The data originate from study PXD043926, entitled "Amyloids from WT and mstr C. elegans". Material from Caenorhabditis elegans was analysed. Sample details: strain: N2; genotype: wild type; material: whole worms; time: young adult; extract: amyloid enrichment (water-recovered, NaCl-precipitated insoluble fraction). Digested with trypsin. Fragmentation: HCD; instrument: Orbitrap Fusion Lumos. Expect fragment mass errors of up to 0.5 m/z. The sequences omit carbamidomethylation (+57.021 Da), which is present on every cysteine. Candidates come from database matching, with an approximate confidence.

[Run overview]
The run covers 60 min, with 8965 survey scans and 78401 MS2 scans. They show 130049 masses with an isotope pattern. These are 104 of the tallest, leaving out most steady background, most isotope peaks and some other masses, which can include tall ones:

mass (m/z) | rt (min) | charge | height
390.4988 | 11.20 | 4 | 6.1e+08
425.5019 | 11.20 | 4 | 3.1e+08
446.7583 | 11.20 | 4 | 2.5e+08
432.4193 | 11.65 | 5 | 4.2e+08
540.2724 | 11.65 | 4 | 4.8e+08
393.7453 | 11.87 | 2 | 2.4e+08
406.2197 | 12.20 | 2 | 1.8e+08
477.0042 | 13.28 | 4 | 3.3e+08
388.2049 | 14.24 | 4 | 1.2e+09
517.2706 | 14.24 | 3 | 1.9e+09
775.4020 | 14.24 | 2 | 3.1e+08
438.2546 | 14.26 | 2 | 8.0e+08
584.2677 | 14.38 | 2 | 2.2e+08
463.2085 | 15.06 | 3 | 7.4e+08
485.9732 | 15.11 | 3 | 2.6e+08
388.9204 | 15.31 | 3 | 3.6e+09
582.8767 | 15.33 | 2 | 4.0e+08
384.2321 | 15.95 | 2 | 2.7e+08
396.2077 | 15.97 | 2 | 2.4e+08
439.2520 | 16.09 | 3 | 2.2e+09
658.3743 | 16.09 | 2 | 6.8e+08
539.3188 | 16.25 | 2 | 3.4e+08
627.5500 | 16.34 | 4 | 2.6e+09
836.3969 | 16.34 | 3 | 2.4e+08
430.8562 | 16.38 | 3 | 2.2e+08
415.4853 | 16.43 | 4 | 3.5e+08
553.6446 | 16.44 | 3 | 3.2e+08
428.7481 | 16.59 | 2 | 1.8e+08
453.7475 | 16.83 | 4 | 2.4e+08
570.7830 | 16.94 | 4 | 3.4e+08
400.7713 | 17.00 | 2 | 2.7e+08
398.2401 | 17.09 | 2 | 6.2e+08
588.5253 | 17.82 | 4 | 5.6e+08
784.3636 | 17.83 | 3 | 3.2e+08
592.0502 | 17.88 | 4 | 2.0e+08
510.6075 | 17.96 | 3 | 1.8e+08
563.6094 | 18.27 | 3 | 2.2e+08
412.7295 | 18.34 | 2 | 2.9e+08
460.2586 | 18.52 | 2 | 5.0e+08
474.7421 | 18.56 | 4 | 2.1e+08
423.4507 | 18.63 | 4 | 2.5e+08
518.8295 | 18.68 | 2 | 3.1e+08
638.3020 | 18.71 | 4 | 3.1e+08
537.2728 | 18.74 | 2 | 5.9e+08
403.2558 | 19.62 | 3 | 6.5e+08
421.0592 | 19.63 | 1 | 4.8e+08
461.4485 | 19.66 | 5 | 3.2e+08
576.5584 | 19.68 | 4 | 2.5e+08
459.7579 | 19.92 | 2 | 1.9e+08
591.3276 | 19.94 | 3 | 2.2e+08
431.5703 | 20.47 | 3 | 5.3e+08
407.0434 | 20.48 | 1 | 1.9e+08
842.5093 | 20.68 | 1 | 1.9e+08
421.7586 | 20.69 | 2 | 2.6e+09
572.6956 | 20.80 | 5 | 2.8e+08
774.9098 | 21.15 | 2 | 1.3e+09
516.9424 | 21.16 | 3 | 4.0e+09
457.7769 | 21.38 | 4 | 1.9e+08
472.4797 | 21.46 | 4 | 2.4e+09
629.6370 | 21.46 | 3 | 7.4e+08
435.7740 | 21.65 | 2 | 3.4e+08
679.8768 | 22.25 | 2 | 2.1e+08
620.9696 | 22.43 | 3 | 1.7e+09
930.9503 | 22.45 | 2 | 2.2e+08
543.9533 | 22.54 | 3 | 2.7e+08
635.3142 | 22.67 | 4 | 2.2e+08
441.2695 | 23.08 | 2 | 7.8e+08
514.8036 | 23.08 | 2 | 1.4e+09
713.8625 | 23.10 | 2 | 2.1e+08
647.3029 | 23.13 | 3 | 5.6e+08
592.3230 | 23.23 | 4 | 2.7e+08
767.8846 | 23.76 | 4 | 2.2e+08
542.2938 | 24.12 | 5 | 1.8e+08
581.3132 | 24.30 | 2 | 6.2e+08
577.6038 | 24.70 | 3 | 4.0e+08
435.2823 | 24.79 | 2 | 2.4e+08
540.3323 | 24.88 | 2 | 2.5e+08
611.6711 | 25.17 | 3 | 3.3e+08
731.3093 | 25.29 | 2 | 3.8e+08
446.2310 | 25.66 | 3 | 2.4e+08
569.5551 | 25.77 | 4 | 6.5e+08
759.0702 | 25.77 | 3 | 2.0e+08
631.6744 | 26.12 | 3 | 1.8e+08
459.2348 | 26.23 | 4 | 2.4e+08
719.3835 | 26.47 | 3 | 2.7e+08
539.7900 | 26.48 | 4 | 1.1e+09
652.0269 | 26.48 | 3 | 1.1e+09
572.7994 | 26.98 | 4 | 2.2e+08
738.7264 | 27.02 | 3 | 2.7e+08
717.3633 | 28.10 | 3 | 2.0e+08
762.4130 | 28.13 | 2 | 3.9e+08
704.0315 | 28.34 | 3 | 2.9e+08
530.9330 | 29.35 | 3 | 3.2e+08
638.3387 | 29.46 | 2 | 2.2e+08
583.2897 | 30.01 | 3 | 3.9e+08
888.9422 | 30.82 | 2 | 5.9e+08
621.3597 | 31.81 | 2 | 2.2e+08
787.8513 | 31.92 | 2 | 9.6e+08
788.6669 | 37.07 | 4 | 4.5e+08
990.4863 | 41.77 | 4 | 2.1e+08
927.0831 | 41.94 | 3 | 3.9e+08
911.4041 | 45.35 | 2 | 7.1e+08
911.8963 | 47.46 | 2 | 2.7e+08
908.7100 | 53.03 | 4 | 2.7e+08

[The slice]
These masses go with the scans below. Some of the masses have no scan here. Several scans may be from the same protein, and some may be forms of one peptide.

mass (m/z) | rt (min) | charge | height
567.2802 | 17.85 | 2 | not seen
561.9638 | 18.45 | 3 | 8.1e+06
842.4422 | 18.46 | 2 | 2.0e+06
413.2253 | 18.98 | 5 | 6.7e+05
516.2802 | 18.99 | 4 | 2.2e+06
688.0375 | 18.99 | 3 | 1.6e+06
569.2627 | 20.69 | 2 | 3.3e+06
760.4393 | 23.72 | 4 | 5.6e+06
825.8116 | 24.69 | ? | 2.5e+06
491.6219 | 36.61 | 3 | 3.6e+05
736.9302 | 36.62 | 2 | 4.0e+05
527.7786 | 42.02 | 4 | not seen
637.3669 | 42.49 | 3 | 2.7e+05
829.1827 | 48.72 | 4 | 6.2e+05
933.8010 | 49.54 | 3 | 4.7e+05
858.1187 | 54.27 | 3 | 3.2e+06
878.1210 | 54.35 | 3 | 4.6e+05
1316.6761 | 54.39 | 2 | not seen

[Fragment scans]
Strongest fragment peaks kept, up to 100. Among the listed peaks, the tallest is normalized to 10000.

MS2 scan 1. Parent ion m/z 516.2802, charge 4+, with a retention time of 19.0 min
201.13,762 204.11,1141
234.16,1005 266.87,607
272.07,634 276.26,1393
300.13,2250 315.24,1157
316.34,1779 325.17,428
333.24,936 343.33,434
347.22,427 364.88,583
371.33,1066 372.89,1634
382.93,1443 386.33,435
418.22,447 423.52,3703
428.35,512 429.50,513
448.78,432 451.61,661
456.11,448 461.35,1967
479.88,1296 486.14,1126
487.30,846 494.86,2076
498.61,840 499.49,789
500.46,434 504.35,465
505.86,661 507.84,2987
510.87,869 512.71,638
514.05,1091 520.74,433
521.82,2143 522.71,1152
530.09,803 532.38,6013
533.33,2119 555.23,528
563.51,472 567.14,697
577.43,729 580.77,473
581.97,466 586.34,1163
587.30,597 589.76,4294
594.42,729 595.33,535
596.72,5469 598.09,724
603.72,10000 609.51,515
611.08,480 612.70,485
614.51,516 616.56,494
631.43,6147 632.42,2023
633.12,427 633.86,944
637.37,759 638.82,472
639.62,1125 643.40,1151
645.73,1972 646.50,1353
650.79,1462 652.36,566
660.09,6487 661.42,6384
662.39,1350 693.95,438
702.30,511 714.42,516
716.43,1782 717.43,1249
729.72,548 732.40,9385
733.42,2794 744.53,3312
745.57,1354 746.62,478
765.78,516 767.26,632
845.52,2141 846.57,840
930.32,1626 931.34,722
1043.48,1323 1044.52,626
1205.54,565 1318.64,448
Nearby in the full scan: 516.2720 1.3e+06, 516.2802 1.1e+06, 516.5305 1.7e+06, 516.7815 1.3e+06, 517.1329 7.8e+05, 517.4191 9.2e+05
Assignments: 204.11 y2, 276.26 b2, 315.24 b3-H2O or y3-H2O, 333.24 y3 or b3, 371.33 b7(2+), 372.89 y7(2+), 461.35 y4, 510.87 y9(2+) or y14(3+), 521.82 b10(2+), 532.38 y5, 586.34 b6-H2O, 587.30 b6-H2O+i, 596.72 y17(3+) or y11(2+), 603.72 b11(2+), 631.43 y6, 632.42 y6+i, 660.09 b12(2+), 661.42 y12(2+), 716.43 b13(2+), 744.53 y7, 745.57 y7+i, 930.32 b17(2+), 1205.54 b11, 1318.64 b12
Peptide call: FKGTVAHEGDYLLVAKEGK - 0.99

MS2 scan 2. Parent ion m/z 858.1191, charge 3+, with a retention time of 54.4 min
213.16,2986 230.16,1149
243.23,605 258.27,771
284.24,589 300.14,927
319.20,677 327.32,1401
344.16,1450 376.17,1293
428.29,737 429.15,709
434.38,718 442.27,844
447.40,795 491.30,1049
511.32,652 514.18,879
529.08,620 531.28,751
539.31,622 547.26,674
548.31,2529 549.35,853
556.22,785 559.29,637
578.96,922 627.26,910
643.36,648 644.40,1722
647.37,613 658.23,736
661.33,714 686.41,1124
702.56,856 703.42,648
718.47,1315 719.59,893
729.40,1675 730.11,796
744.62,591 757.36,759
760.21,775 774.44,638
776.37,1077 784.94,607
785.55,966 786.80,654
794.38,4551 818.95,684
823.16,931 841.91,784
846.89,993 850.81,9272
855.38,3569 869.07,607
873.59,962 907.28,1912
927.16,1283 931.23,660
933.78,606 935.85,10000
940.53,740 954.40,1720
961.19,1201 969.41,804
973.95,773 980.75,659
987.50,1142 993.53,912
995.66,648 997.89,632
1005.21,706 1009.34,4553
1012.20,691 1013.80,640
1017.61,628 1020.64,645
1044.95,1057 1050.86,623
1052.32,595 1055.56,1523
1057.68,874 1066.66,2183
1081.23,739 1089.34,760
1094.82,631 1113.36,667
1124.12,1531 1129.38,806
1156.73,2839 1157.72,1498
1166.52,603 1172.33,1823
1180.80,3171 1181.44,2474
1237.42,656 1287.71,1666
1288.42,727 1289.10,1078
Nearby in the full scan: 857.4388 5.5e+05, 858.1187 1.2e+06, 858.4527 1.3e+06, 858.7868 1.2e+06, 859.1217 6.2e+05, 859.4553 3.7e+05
Assignments: 213.16 b2, 327.32 b3, 376.17 y3, 442.27 b4, 447.40 y4, 531.28 y5-NH3, 539.31 b5-NH3, 548.31 y5, 549.35 y5+i, 556.22 b5, 578.96 y11(2+), 643.36 b12(2+), 644.40 y12(2+), 647.37 y6, 686.41 b6-NH3, 718.47 y7, 729.40 y14(2+), 794.38 y15(2+), 850.81 y16(2+), 855.38 y8, 873.59 b8, 907.28 y17(2+), 935.85 y18(2+), 954.40 y9, 969.41 b9-NH3, 1009.34 y19(2+), 1055.56 y10, 1156.73 y11, 1157.72 y11+i, 1180.80 y22(2+), 1237.42 y23(2+), 1287.71 y12
Peptide call: VINDNFGIIEGLMTTVHAVTATQK - 0.99

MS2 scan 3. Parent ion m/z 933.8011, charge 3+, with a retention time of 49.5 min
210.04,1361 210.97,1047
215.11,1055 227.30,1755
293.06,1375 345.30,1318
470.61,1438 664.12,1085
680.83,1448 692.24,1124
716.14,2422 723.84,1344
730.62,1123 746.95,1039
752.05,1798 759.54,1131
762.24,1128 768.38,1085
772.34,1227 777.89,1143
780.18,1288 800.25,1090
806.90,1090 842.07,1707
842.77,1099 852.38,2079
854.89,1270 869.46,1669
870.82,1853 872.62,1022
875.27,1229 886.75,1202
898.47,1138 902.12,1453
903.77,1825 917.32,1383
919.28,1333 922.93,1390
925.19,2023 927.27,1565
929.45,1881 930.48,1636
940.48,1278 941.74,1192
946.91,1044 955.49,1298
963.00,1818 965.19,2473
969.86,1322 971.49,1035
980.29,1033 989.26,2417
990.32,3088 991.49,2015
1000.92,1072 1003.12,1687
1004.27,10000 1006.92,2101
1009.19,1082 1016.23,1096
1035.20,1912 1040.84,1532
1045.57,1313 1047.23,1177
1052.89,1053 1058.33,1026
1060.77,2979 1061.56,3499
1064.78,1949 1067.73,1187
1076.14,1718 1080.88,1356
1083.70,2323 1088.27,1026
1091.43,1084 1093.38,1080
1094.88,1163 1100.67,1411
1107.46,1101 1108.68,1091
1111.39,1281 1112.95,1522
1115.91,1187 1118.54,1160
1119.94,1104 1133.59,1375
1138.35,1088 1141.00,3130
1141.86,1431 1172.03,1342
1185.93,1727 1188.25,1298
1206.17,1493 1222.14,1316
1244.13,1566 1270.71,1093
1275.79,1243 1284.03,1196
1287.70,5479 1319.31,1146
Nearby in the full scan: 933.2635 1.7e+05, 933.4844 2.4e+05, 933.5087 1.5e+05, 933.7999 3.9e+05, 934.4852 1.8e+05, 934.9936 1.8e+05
Assignments: none made
Peptide call: unidentified

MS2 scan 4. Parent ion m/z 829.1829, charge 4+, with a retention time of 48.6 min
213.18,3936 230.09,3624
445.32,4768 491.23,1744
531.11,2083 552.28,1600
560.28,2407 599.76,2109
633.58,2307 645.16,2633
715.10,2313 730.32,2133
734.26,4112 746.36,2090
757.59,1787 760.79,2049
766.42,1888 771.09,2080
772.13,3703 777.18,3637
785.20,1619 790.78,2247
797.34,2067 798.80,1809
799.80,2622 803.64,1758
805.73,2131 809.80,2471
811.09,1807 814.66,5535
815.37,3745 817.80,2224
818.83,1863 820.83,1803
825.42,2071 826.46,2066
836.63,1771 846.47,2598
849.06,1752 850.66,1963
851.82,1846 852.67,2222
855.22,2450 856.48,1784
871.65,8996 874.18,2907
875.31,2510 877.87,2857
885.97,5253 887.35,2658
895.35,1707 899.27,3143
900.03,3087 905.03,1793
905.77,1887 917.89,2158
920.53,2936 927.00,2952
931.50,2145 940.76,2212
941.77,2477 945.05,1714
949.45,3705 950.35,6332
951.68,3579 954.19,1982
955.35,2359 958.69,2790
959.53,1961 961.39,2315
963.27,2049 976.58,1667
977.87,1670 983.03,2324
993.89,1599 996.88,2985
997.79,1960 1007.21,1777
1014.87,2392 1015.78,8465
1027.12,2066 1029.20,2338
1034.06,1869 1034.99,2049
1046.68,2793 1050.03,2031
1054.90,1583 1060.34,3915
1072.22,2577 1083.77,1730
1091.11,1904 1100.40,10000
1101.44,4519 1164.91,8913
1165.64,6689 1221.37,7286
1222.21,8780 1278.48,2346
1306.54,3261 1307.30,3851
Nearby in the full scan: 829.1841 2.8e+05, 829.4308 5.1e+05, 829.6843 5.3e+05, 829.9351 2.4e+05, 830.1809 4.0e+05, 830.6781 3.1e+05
Compared with scan 2, the neutral mass is about 741.37 Da heavier. The peaks in common include scan 2's b2. Shifted by that mass, divided by the ion's charge: scan 2's y11(2+) to 949.45 (y19(2+) here), y14(2+) to 1100.40 (y22(2+) here), y15(2+) to 1164.91 (y23(2+) here), y16(2+) to 1221.37 (y24(2+) here), y18(2+) to 1306.54 (y26(2+) here).
Assignments: 213.18 b2, 445.32 y5, 560.28 y6, 814.66 y24(3+), 885.97 b25(3+), 899.27 y18(2+), 949.45 y19(2+), 1100.40 y22(2+), 1164.91 y23(2+), 1221.37 y24(2+), 1306.54 y26(2+)
Peptide call: VINDNFGIIEGLMTTVHAVTATQKTVDGPSGK - 0.99

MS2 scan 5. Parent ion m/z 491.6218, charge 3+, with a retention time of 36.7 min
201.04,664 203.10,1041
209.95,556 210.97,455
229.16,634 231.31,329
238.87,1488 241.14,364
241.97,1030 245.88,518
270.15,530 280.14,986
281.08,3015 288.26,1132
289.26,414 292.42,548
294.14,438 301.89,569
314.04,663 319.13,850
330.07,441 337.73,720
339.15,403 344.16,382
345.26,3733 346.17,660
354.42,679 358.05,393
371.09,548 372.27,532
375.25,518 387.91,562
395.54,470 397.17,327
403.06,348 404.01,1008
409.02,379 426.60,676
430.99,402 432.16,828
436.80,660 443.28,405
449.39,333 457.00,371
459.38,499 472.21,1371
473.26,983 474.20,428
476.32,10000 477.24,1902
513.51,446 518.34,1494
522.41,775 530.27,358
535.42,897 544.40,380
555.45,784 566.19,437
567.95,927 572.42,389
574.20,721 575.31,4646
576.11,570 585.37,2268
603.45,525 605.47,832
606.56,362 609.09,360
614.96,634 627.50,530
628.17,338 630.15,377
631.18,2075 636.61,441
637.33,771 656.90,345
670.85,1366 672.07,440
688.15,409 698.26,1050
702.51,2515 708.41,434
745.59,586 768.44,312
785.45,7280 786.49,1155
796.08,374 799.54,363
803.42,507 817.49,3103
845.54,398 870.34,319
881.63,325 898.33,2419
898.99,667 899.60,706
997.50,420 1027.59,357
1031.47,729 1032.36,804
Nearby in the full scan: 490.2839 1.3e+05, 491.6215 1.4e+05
Assignments: 238.87 y4(2+), 288.26 y5(2+), 345.26 y3, 476.32 y4, 477.24 y4+i, 555.45 b5, 575.31 y5, 785.45 b7, 786.49 b7+i, 803.42 y7
Peptide call: SILKIDDIVMAVR - 0.99

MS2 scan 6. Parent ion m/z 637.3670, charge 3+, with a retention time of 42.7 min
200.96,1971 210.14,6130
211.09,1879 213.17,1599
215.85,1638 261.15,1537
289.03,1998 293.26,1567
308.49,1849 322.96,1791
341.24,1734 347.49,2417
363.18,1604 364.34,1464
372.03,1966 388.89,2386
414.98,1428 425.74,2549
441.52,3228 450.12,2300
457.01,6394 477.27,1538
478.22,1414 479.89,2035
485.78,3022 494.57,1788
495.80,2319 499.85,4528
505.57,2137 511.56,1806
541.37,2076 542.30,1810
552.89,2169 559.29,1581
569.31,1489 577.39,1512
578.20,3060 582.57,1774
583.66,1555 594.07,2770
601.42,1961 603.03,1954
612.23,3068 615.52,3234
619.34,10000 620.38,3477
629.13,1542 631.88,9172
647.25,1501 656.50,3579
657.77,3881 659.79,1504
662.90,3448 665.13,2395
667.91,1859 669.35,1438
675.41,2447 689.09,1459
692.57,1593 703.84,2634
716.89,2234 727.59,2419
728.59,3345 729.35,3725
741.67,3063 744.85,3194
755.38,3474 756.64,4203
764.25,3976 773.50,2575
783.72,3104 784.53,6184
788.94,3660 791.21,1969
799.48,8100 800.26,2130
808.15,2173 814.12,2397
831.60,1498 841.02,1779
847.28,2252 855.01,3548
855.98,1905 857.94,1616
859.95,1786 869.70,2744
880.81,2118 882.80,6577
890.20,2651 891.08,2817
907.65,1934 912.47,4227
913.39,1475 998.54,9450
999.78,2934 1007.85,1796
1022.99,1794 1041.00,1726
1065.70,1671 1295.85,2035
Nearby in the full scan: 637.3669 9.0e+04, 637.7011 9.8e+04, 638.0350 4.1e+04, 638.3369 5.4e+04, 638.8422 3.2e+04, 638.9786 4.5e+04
Assignments: 293.26 b5(2+), 457.01 y8(2+), 499.85 b9(2+), 578.20 y10(2+), 615.52 y5, 656.50 b6, 716.89 b13(2+), 728.59 y6, 755.38 b7, 799.48 y7, 882.80 b16(2+), 912.47 y8 or y16(2+), 998.54 b9, 1295.85 b12
Peptide call: SILRDAVNELALHFLAK - 0.99

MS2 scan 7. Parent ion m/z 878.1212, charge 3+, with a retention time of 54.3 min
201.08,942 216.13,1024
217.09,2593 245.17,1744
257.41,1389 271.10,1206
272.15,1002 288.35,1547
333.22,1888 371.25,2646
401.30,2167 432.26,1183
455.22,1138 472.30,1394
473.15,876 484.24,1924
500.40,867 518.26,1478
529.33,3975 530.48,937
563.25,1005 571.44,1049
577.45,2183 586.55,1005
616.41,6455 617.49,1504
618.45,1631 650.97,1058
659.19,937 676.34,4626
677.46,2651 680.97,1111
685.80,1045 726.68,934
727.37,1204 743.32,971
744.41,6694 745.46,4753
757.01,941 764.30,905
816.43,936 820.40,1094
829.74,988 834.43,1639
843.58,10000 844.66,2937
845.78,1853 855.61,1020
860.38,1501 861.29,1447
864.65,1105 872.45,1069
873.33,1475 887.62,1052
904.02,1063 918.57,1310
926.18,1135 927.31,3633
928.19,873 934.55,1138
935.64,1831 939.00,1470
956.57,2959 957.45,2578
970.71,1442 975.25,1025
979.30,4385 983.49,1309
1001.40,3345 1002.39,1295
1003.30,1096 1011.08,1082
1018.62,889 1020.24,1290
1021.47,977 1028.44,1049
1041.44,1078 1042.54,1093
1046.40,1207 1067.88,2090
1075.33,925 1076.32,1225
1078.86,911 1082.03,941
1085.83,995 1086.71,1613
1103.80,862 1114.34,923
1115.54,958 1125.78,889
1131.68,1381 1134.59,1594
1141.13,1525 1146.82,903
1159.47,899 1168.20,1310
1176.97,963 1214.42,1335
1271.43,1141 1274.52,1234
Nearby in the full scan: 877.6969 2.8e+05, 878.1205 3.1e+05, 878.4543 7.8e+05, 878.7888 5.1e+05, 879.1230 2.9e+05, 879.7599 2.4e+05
Assignments: 245.17 b2, 288.35 y2, 401.30 y3, 472.30 y4, 529.33 y5, 530.48 y5+i, 616.41 y6, 617.49 y6+i, 676.34 b6, 677.46 b6+i, 727.37 y7-NH3, 744.41 y7, 843.58 y8, 844.66 y8+i, 872.45 p-H2O(3+), 956.57 y9, 979.30 y18(2+)
Peptide call: MIFGQVPCLLSGDEEIVQSGAIIR - 0.99

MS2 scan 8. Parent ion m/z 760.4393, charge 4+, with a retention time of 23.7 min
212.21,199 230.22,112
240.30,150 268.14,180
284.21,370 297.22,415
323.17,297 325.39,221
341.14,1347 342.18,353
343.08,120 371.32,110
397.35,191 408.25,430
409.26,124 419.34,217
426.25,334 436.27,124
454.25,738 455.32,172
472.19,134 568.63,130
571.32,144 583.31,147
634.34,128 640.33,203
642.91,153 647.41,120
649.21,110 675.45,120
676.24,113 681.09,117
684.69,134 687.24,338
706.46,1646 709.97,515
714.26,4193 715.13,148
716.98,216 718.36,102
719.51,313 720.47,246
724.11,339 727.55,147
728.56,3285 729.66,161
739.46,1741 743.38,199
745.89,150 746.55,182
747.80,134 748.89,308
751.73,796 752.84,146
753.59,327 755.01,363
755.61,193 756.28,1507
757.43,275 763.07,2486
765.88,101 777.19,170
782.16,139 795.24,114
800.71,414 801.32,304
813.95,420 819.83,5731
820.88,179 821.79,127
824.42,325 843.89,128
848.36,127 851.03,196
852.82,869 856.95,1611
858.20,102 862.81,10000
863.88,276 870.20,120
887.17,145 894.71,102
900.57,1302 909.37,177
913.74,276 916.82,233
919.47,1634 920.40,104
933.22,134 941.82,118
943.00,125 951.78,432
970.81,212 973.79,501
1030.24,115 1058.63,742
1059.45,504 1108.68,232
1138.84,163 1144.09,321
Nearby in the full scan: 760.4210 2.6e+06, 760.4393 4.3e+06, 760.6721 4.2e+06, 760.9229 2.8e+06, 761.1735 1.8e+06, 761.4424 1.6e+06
Assignments: none made
Peptide call: unknown

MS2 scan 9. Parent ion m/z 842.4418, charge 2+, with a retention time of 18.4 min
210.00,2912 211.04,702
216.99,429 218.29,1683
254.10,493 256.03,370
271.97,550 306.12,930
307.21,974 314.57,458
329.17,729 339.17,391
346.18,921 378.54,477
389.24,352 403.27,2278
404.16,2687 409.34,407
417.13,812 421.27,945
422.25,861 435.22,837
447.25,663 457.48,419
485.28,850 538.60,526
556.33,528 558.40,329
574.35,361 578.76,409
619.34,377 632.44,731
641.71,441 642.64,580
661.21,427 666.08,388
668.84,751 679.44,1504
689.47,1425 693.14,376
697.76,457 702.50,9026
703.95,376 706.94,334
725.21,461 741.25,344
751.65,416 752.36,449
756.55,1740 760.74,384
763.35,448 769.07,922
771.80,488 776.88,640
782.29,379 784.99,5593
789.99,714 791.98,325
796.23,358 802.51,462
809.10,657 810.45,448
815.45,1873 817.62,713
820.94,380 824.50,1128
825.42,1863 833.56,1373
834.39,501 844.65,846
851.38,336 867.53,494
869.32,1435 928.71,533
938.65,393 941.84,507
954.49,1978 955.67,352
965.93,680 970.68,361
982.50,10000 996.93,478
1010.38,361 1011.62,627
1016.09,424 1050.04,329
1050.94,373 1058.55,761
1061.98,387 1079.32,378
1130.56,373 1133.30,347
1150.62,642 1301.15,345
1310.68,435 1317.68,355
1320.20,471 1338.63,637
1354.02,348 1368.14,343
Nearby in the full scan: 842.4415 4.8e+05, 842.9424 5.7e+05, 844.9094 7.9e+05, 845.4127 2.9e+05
Assignments: 218.29 y2, 346.18 y4, 435.22 b9(2+), 447.25 y5, 702.50 y8, 756.55 y16(2+) or b8, 784.99 y17(2+), 815.45 y9, 833.56 p-H2O(2+), 851.38 b9-H2O, 869.32 b9, 954.49 a10, 982.50 b10, 1150.62 b12
Peptide call: DGRGAGQNIIPASTGAAK - 0.99

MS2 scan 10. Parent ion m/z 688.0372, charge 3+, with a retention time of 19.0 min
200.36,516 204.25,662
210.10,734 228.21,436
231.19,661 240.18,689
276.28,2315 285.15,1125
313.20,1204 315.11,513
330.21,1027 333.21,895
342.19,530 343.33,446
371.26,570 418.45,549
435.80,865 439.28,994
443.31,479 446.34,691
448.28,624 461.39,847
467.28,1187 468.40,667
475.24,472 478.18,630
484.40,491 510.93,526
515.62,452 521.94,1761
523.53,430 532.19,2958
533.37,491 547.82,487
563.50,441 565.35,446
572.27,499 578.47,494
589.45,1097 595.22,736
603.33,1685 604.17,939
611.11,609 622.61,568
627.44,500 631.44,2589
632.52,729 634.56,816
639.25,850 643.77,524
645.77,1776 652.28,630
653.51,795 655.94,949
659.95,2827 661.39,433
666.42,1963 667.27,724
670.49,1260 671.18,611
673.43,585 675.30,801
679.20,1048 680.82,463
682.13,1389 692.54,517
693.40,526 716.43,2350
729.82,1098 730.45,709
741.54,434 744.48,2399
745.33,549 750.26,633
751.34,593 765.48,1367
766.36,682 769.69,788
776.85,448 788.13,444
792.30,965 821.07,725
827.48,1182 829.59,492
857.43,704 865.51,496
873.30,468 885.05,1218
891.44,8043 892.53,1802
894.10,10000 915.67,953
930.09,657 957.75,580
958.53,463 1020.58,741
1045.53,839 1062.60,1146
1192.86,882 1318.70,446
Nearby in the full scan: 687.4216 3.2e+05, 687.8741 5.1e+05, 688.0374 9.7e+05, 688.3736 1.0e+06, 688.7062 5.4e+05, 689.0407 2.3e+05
The same neutral mass as scan 1, in a different charge state and at about the same time. Shared peaks include that scan's b13(2+), b17(2+), y2, y4, y5, y6, y7 and y12(2+).
Assignments: 204.25 y2, 276.28 b2, 333.21 y3 or b3, 443.31 y4-H2O, 461.39 y4, 521.94 b10(2+), 532.19 y5, 603.33 b11(2+), 631.44 y6, 632.52 y6+i, 639.25 y18(3+), 659.95 b12(2+), 661.39 y12(2+), 682.13 p-H2O(3+), 716.43 b13(2+), 729.82 y13(2+), 741.54 b7, 744.48 y7, 745.33 y7+i, 765.48 y14(2+), 885.05 y17-H2O(2+), 894.10 y17(2+), 930.09 b17(2+), 1020.58 y9, 1192.86 y11, 1318.70 b12
Peptide call: FKGTVAHEGDYLLVAKEGK - 0.99

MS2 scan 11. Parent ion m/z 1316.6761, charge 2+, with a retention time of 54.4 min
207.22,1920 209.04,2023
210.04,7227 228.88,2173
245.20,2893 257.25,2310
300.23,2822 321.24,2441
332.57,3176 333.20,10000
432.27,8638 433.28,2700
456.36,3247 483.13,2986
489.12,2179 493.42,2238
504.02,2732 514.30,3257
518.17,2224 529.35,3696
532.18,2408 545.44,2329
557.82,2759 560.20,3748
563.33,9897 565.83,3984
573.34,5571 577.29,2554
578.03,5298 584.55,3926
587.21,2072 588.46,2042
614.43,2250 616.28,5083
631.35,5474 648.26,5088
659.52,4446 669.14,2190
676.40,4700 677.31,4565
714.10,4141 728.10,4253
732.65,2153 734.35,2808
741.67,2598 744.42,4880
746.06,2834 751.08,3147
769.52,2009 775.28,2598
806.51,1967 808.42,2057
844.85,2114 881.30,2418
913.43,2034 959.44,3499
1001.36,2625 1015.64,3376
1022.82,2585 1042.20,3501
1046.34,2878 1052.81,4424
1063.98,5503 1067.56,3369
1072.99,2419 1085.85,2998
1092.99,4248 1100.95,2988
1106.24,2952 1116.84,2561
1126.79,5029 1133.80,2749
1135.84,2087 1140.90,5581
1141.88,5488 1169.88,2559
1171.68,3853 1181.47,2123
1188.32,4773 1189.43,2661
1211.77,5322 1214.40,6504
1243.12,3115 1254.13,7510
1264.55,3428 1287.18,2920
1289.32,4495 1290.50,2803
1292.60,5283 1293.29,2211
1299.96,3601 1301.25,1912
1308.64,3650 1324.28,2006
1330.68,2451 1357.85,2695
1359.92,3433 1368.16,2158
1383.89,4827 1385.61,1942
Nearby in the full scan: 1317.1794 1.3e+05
Same neutral mass as scan 7, in a different charge state and at about the same time. The peaks in common include that scan's b2, b6, y5, y6 and y7.
Assignments: 245.20 b2, 529.35 y5, 560.20 b5-NH3, 577.29 b5, 616.28 y6, 676.40 b6, 744.42 y7, 1046.34 b9, 1214.40 y11
Peptide call: MIFGQVPCLLSGDEEIVQSGAIIR - 0.90

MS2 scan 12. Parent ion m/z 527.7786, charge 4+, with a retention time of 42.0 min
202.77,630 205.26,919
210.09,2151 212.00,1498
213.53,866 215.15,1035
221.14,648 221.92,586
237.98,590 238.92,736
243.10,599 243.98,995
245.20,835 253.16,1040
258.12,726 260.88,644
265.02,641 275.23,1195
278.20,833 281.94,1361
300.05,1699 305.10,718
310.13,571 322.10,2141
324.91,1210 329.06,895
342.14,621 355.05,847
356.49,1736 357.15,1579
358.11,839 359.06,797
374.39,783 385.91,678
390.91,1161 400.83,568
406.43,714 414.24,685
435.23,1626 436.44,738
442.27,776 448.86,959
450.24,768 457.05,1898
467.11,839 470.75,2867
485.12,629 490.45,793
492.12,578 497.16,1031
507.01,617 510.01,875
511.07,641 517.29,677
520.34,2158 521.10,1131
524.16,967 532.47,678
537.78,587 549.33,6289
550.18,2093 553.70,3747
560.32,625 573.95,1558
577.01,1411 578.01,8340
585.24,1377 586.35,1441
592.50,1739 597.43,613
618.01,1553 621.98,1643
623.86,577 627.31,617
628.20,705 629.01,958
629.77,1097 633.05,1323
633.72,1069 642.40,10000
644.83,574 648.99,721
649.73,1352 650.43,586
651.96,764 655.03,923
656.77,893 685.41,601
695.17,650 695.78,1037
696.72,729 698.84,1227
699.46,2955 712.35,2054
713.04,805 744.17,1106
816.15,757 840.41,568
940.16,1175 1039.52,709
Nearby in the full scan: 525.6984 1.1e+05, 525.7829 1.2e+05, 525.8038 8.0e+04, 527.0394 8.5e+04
Assignments: 322.10 y2, 435.23 y3, 470.75 b8(2+), 490.45 b4, 520.34 b9(2+), 549.33 y4, 550.18 y4+i, 578.01 b10(2+), 585.24 y9(2+), 592.50 y14(3+), 627.31 b5, 642.40 b11(2+), 698.84 b12(2+), 712.35 y5, 1039.52 b9
Peptide call: VSFRHEALVDELYNLFR - 0.99

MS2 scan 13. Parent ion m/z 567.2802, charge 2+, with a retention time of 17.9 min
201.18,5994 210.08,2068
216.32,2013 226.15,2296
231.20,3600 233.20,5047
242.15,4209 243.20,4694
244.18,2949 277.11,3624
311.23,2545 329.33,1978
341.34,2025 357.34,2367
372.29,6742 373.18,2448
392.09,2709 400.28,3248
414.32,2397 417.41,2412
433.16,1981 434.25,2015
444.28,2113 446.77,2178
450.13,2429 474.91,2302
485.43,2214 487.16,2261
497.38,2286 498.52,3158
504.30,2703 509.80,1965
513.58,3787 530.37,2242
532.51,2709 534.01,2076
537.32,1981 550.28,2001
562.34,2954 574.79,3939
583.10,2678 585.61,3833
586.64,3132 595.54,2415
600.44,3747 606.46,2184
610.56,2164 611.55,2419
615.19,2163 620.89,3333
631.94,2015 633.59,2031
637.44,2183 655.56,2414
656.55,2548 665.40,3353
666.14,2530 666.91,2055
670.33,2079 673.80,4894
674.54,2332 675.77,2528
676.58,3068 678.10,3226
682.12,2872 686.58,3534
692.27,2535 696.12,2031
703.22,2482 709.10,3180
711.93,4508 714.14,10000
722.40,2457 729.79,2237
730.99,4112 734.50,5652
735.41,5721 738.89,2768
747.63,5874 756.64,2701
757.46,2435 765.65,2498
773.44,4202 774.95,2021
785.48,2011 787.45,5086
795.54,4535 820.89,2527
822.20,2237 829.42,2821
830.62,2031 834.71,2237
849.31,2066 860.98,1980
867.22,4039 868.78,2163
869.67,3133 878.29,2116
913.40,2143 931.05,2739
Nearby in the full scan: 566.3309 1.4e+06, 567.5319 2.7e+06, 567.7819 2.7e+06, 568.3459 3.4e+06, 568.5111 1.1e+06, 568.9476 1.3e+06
Assignments: none made
Peptide call: not identified

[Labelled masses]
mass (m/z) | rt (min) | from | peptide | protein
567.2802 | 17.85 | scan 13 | unknown | -
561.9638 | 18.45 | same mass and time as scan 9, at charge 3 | DGRGAGQNIIPASTGAAK | gpd-2 (or a close relative)
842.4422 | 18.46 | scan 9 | DGRGAGQNIIPASTGAAK | gpd-2 (or a close relative)
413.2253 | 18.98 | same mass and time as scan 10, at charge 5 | FKGTVAHEGDYLLVAKEGK | gpd-2 (or a close relative)
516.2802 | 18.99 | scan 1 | FKGTVAHEGDYLLVAKEGK | gpd-2 (or a close relative)
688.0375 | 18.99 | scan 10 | FKGTVAHEGDYLLVAKEGK | gpd-2 (or a close relative)
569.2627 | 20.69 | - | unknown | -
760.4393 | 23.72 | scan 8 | unknown | -
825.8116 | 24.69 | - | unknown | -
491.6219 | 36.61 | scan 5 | SILKIDDIVMAVR | cct-4
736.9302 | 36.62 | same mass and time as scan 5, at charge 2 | SILKIDDIVMAVR | cct-4
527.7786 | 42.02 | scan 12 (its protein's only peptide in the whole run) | VSFRHEALVDELYNLFR | ampd-1 (rests on one peptide)
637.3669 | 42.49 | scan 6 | SILRDAVNELALHFLAK | cct-4
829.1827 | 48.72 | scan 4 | VINDNFGIIEGLMTTVHAVTATQKTVDGPSGK | gpd-2 (or a close relative)
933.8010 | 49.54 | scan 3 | unknown | -
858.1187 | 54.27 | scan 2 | VINDNFGIIEGLMTTVHAVTATQK | gpd-2 (or a close relative)
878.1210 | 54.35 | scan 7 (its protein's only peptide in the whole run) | MIFGQVPCLLSGDEEIVQSGAIIR | gst-1 (rests on one peptide)
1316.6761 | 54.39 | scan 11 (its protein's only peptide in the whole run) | MIFGQVPCLLSGDEEIVQSGAIIR | gst-1 (rests on one peptide)

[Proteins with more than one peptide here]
- Scans 1, 2, 4, 9 and 10: 4 peptides of Glyceraldehyde-3-phosphate dehydrogenase 2 (gpd-2, P17329). These scans cover residues 56-74, 169-200 and 204-221 of its 341 residues. Each could also come from a close relative.
- Scans 5 and 6: 2 peptides of T-complex protein 1 subunit delta (cct-4, P47208). These scans cover residues 303-319 and 528-540 of its 540 residues.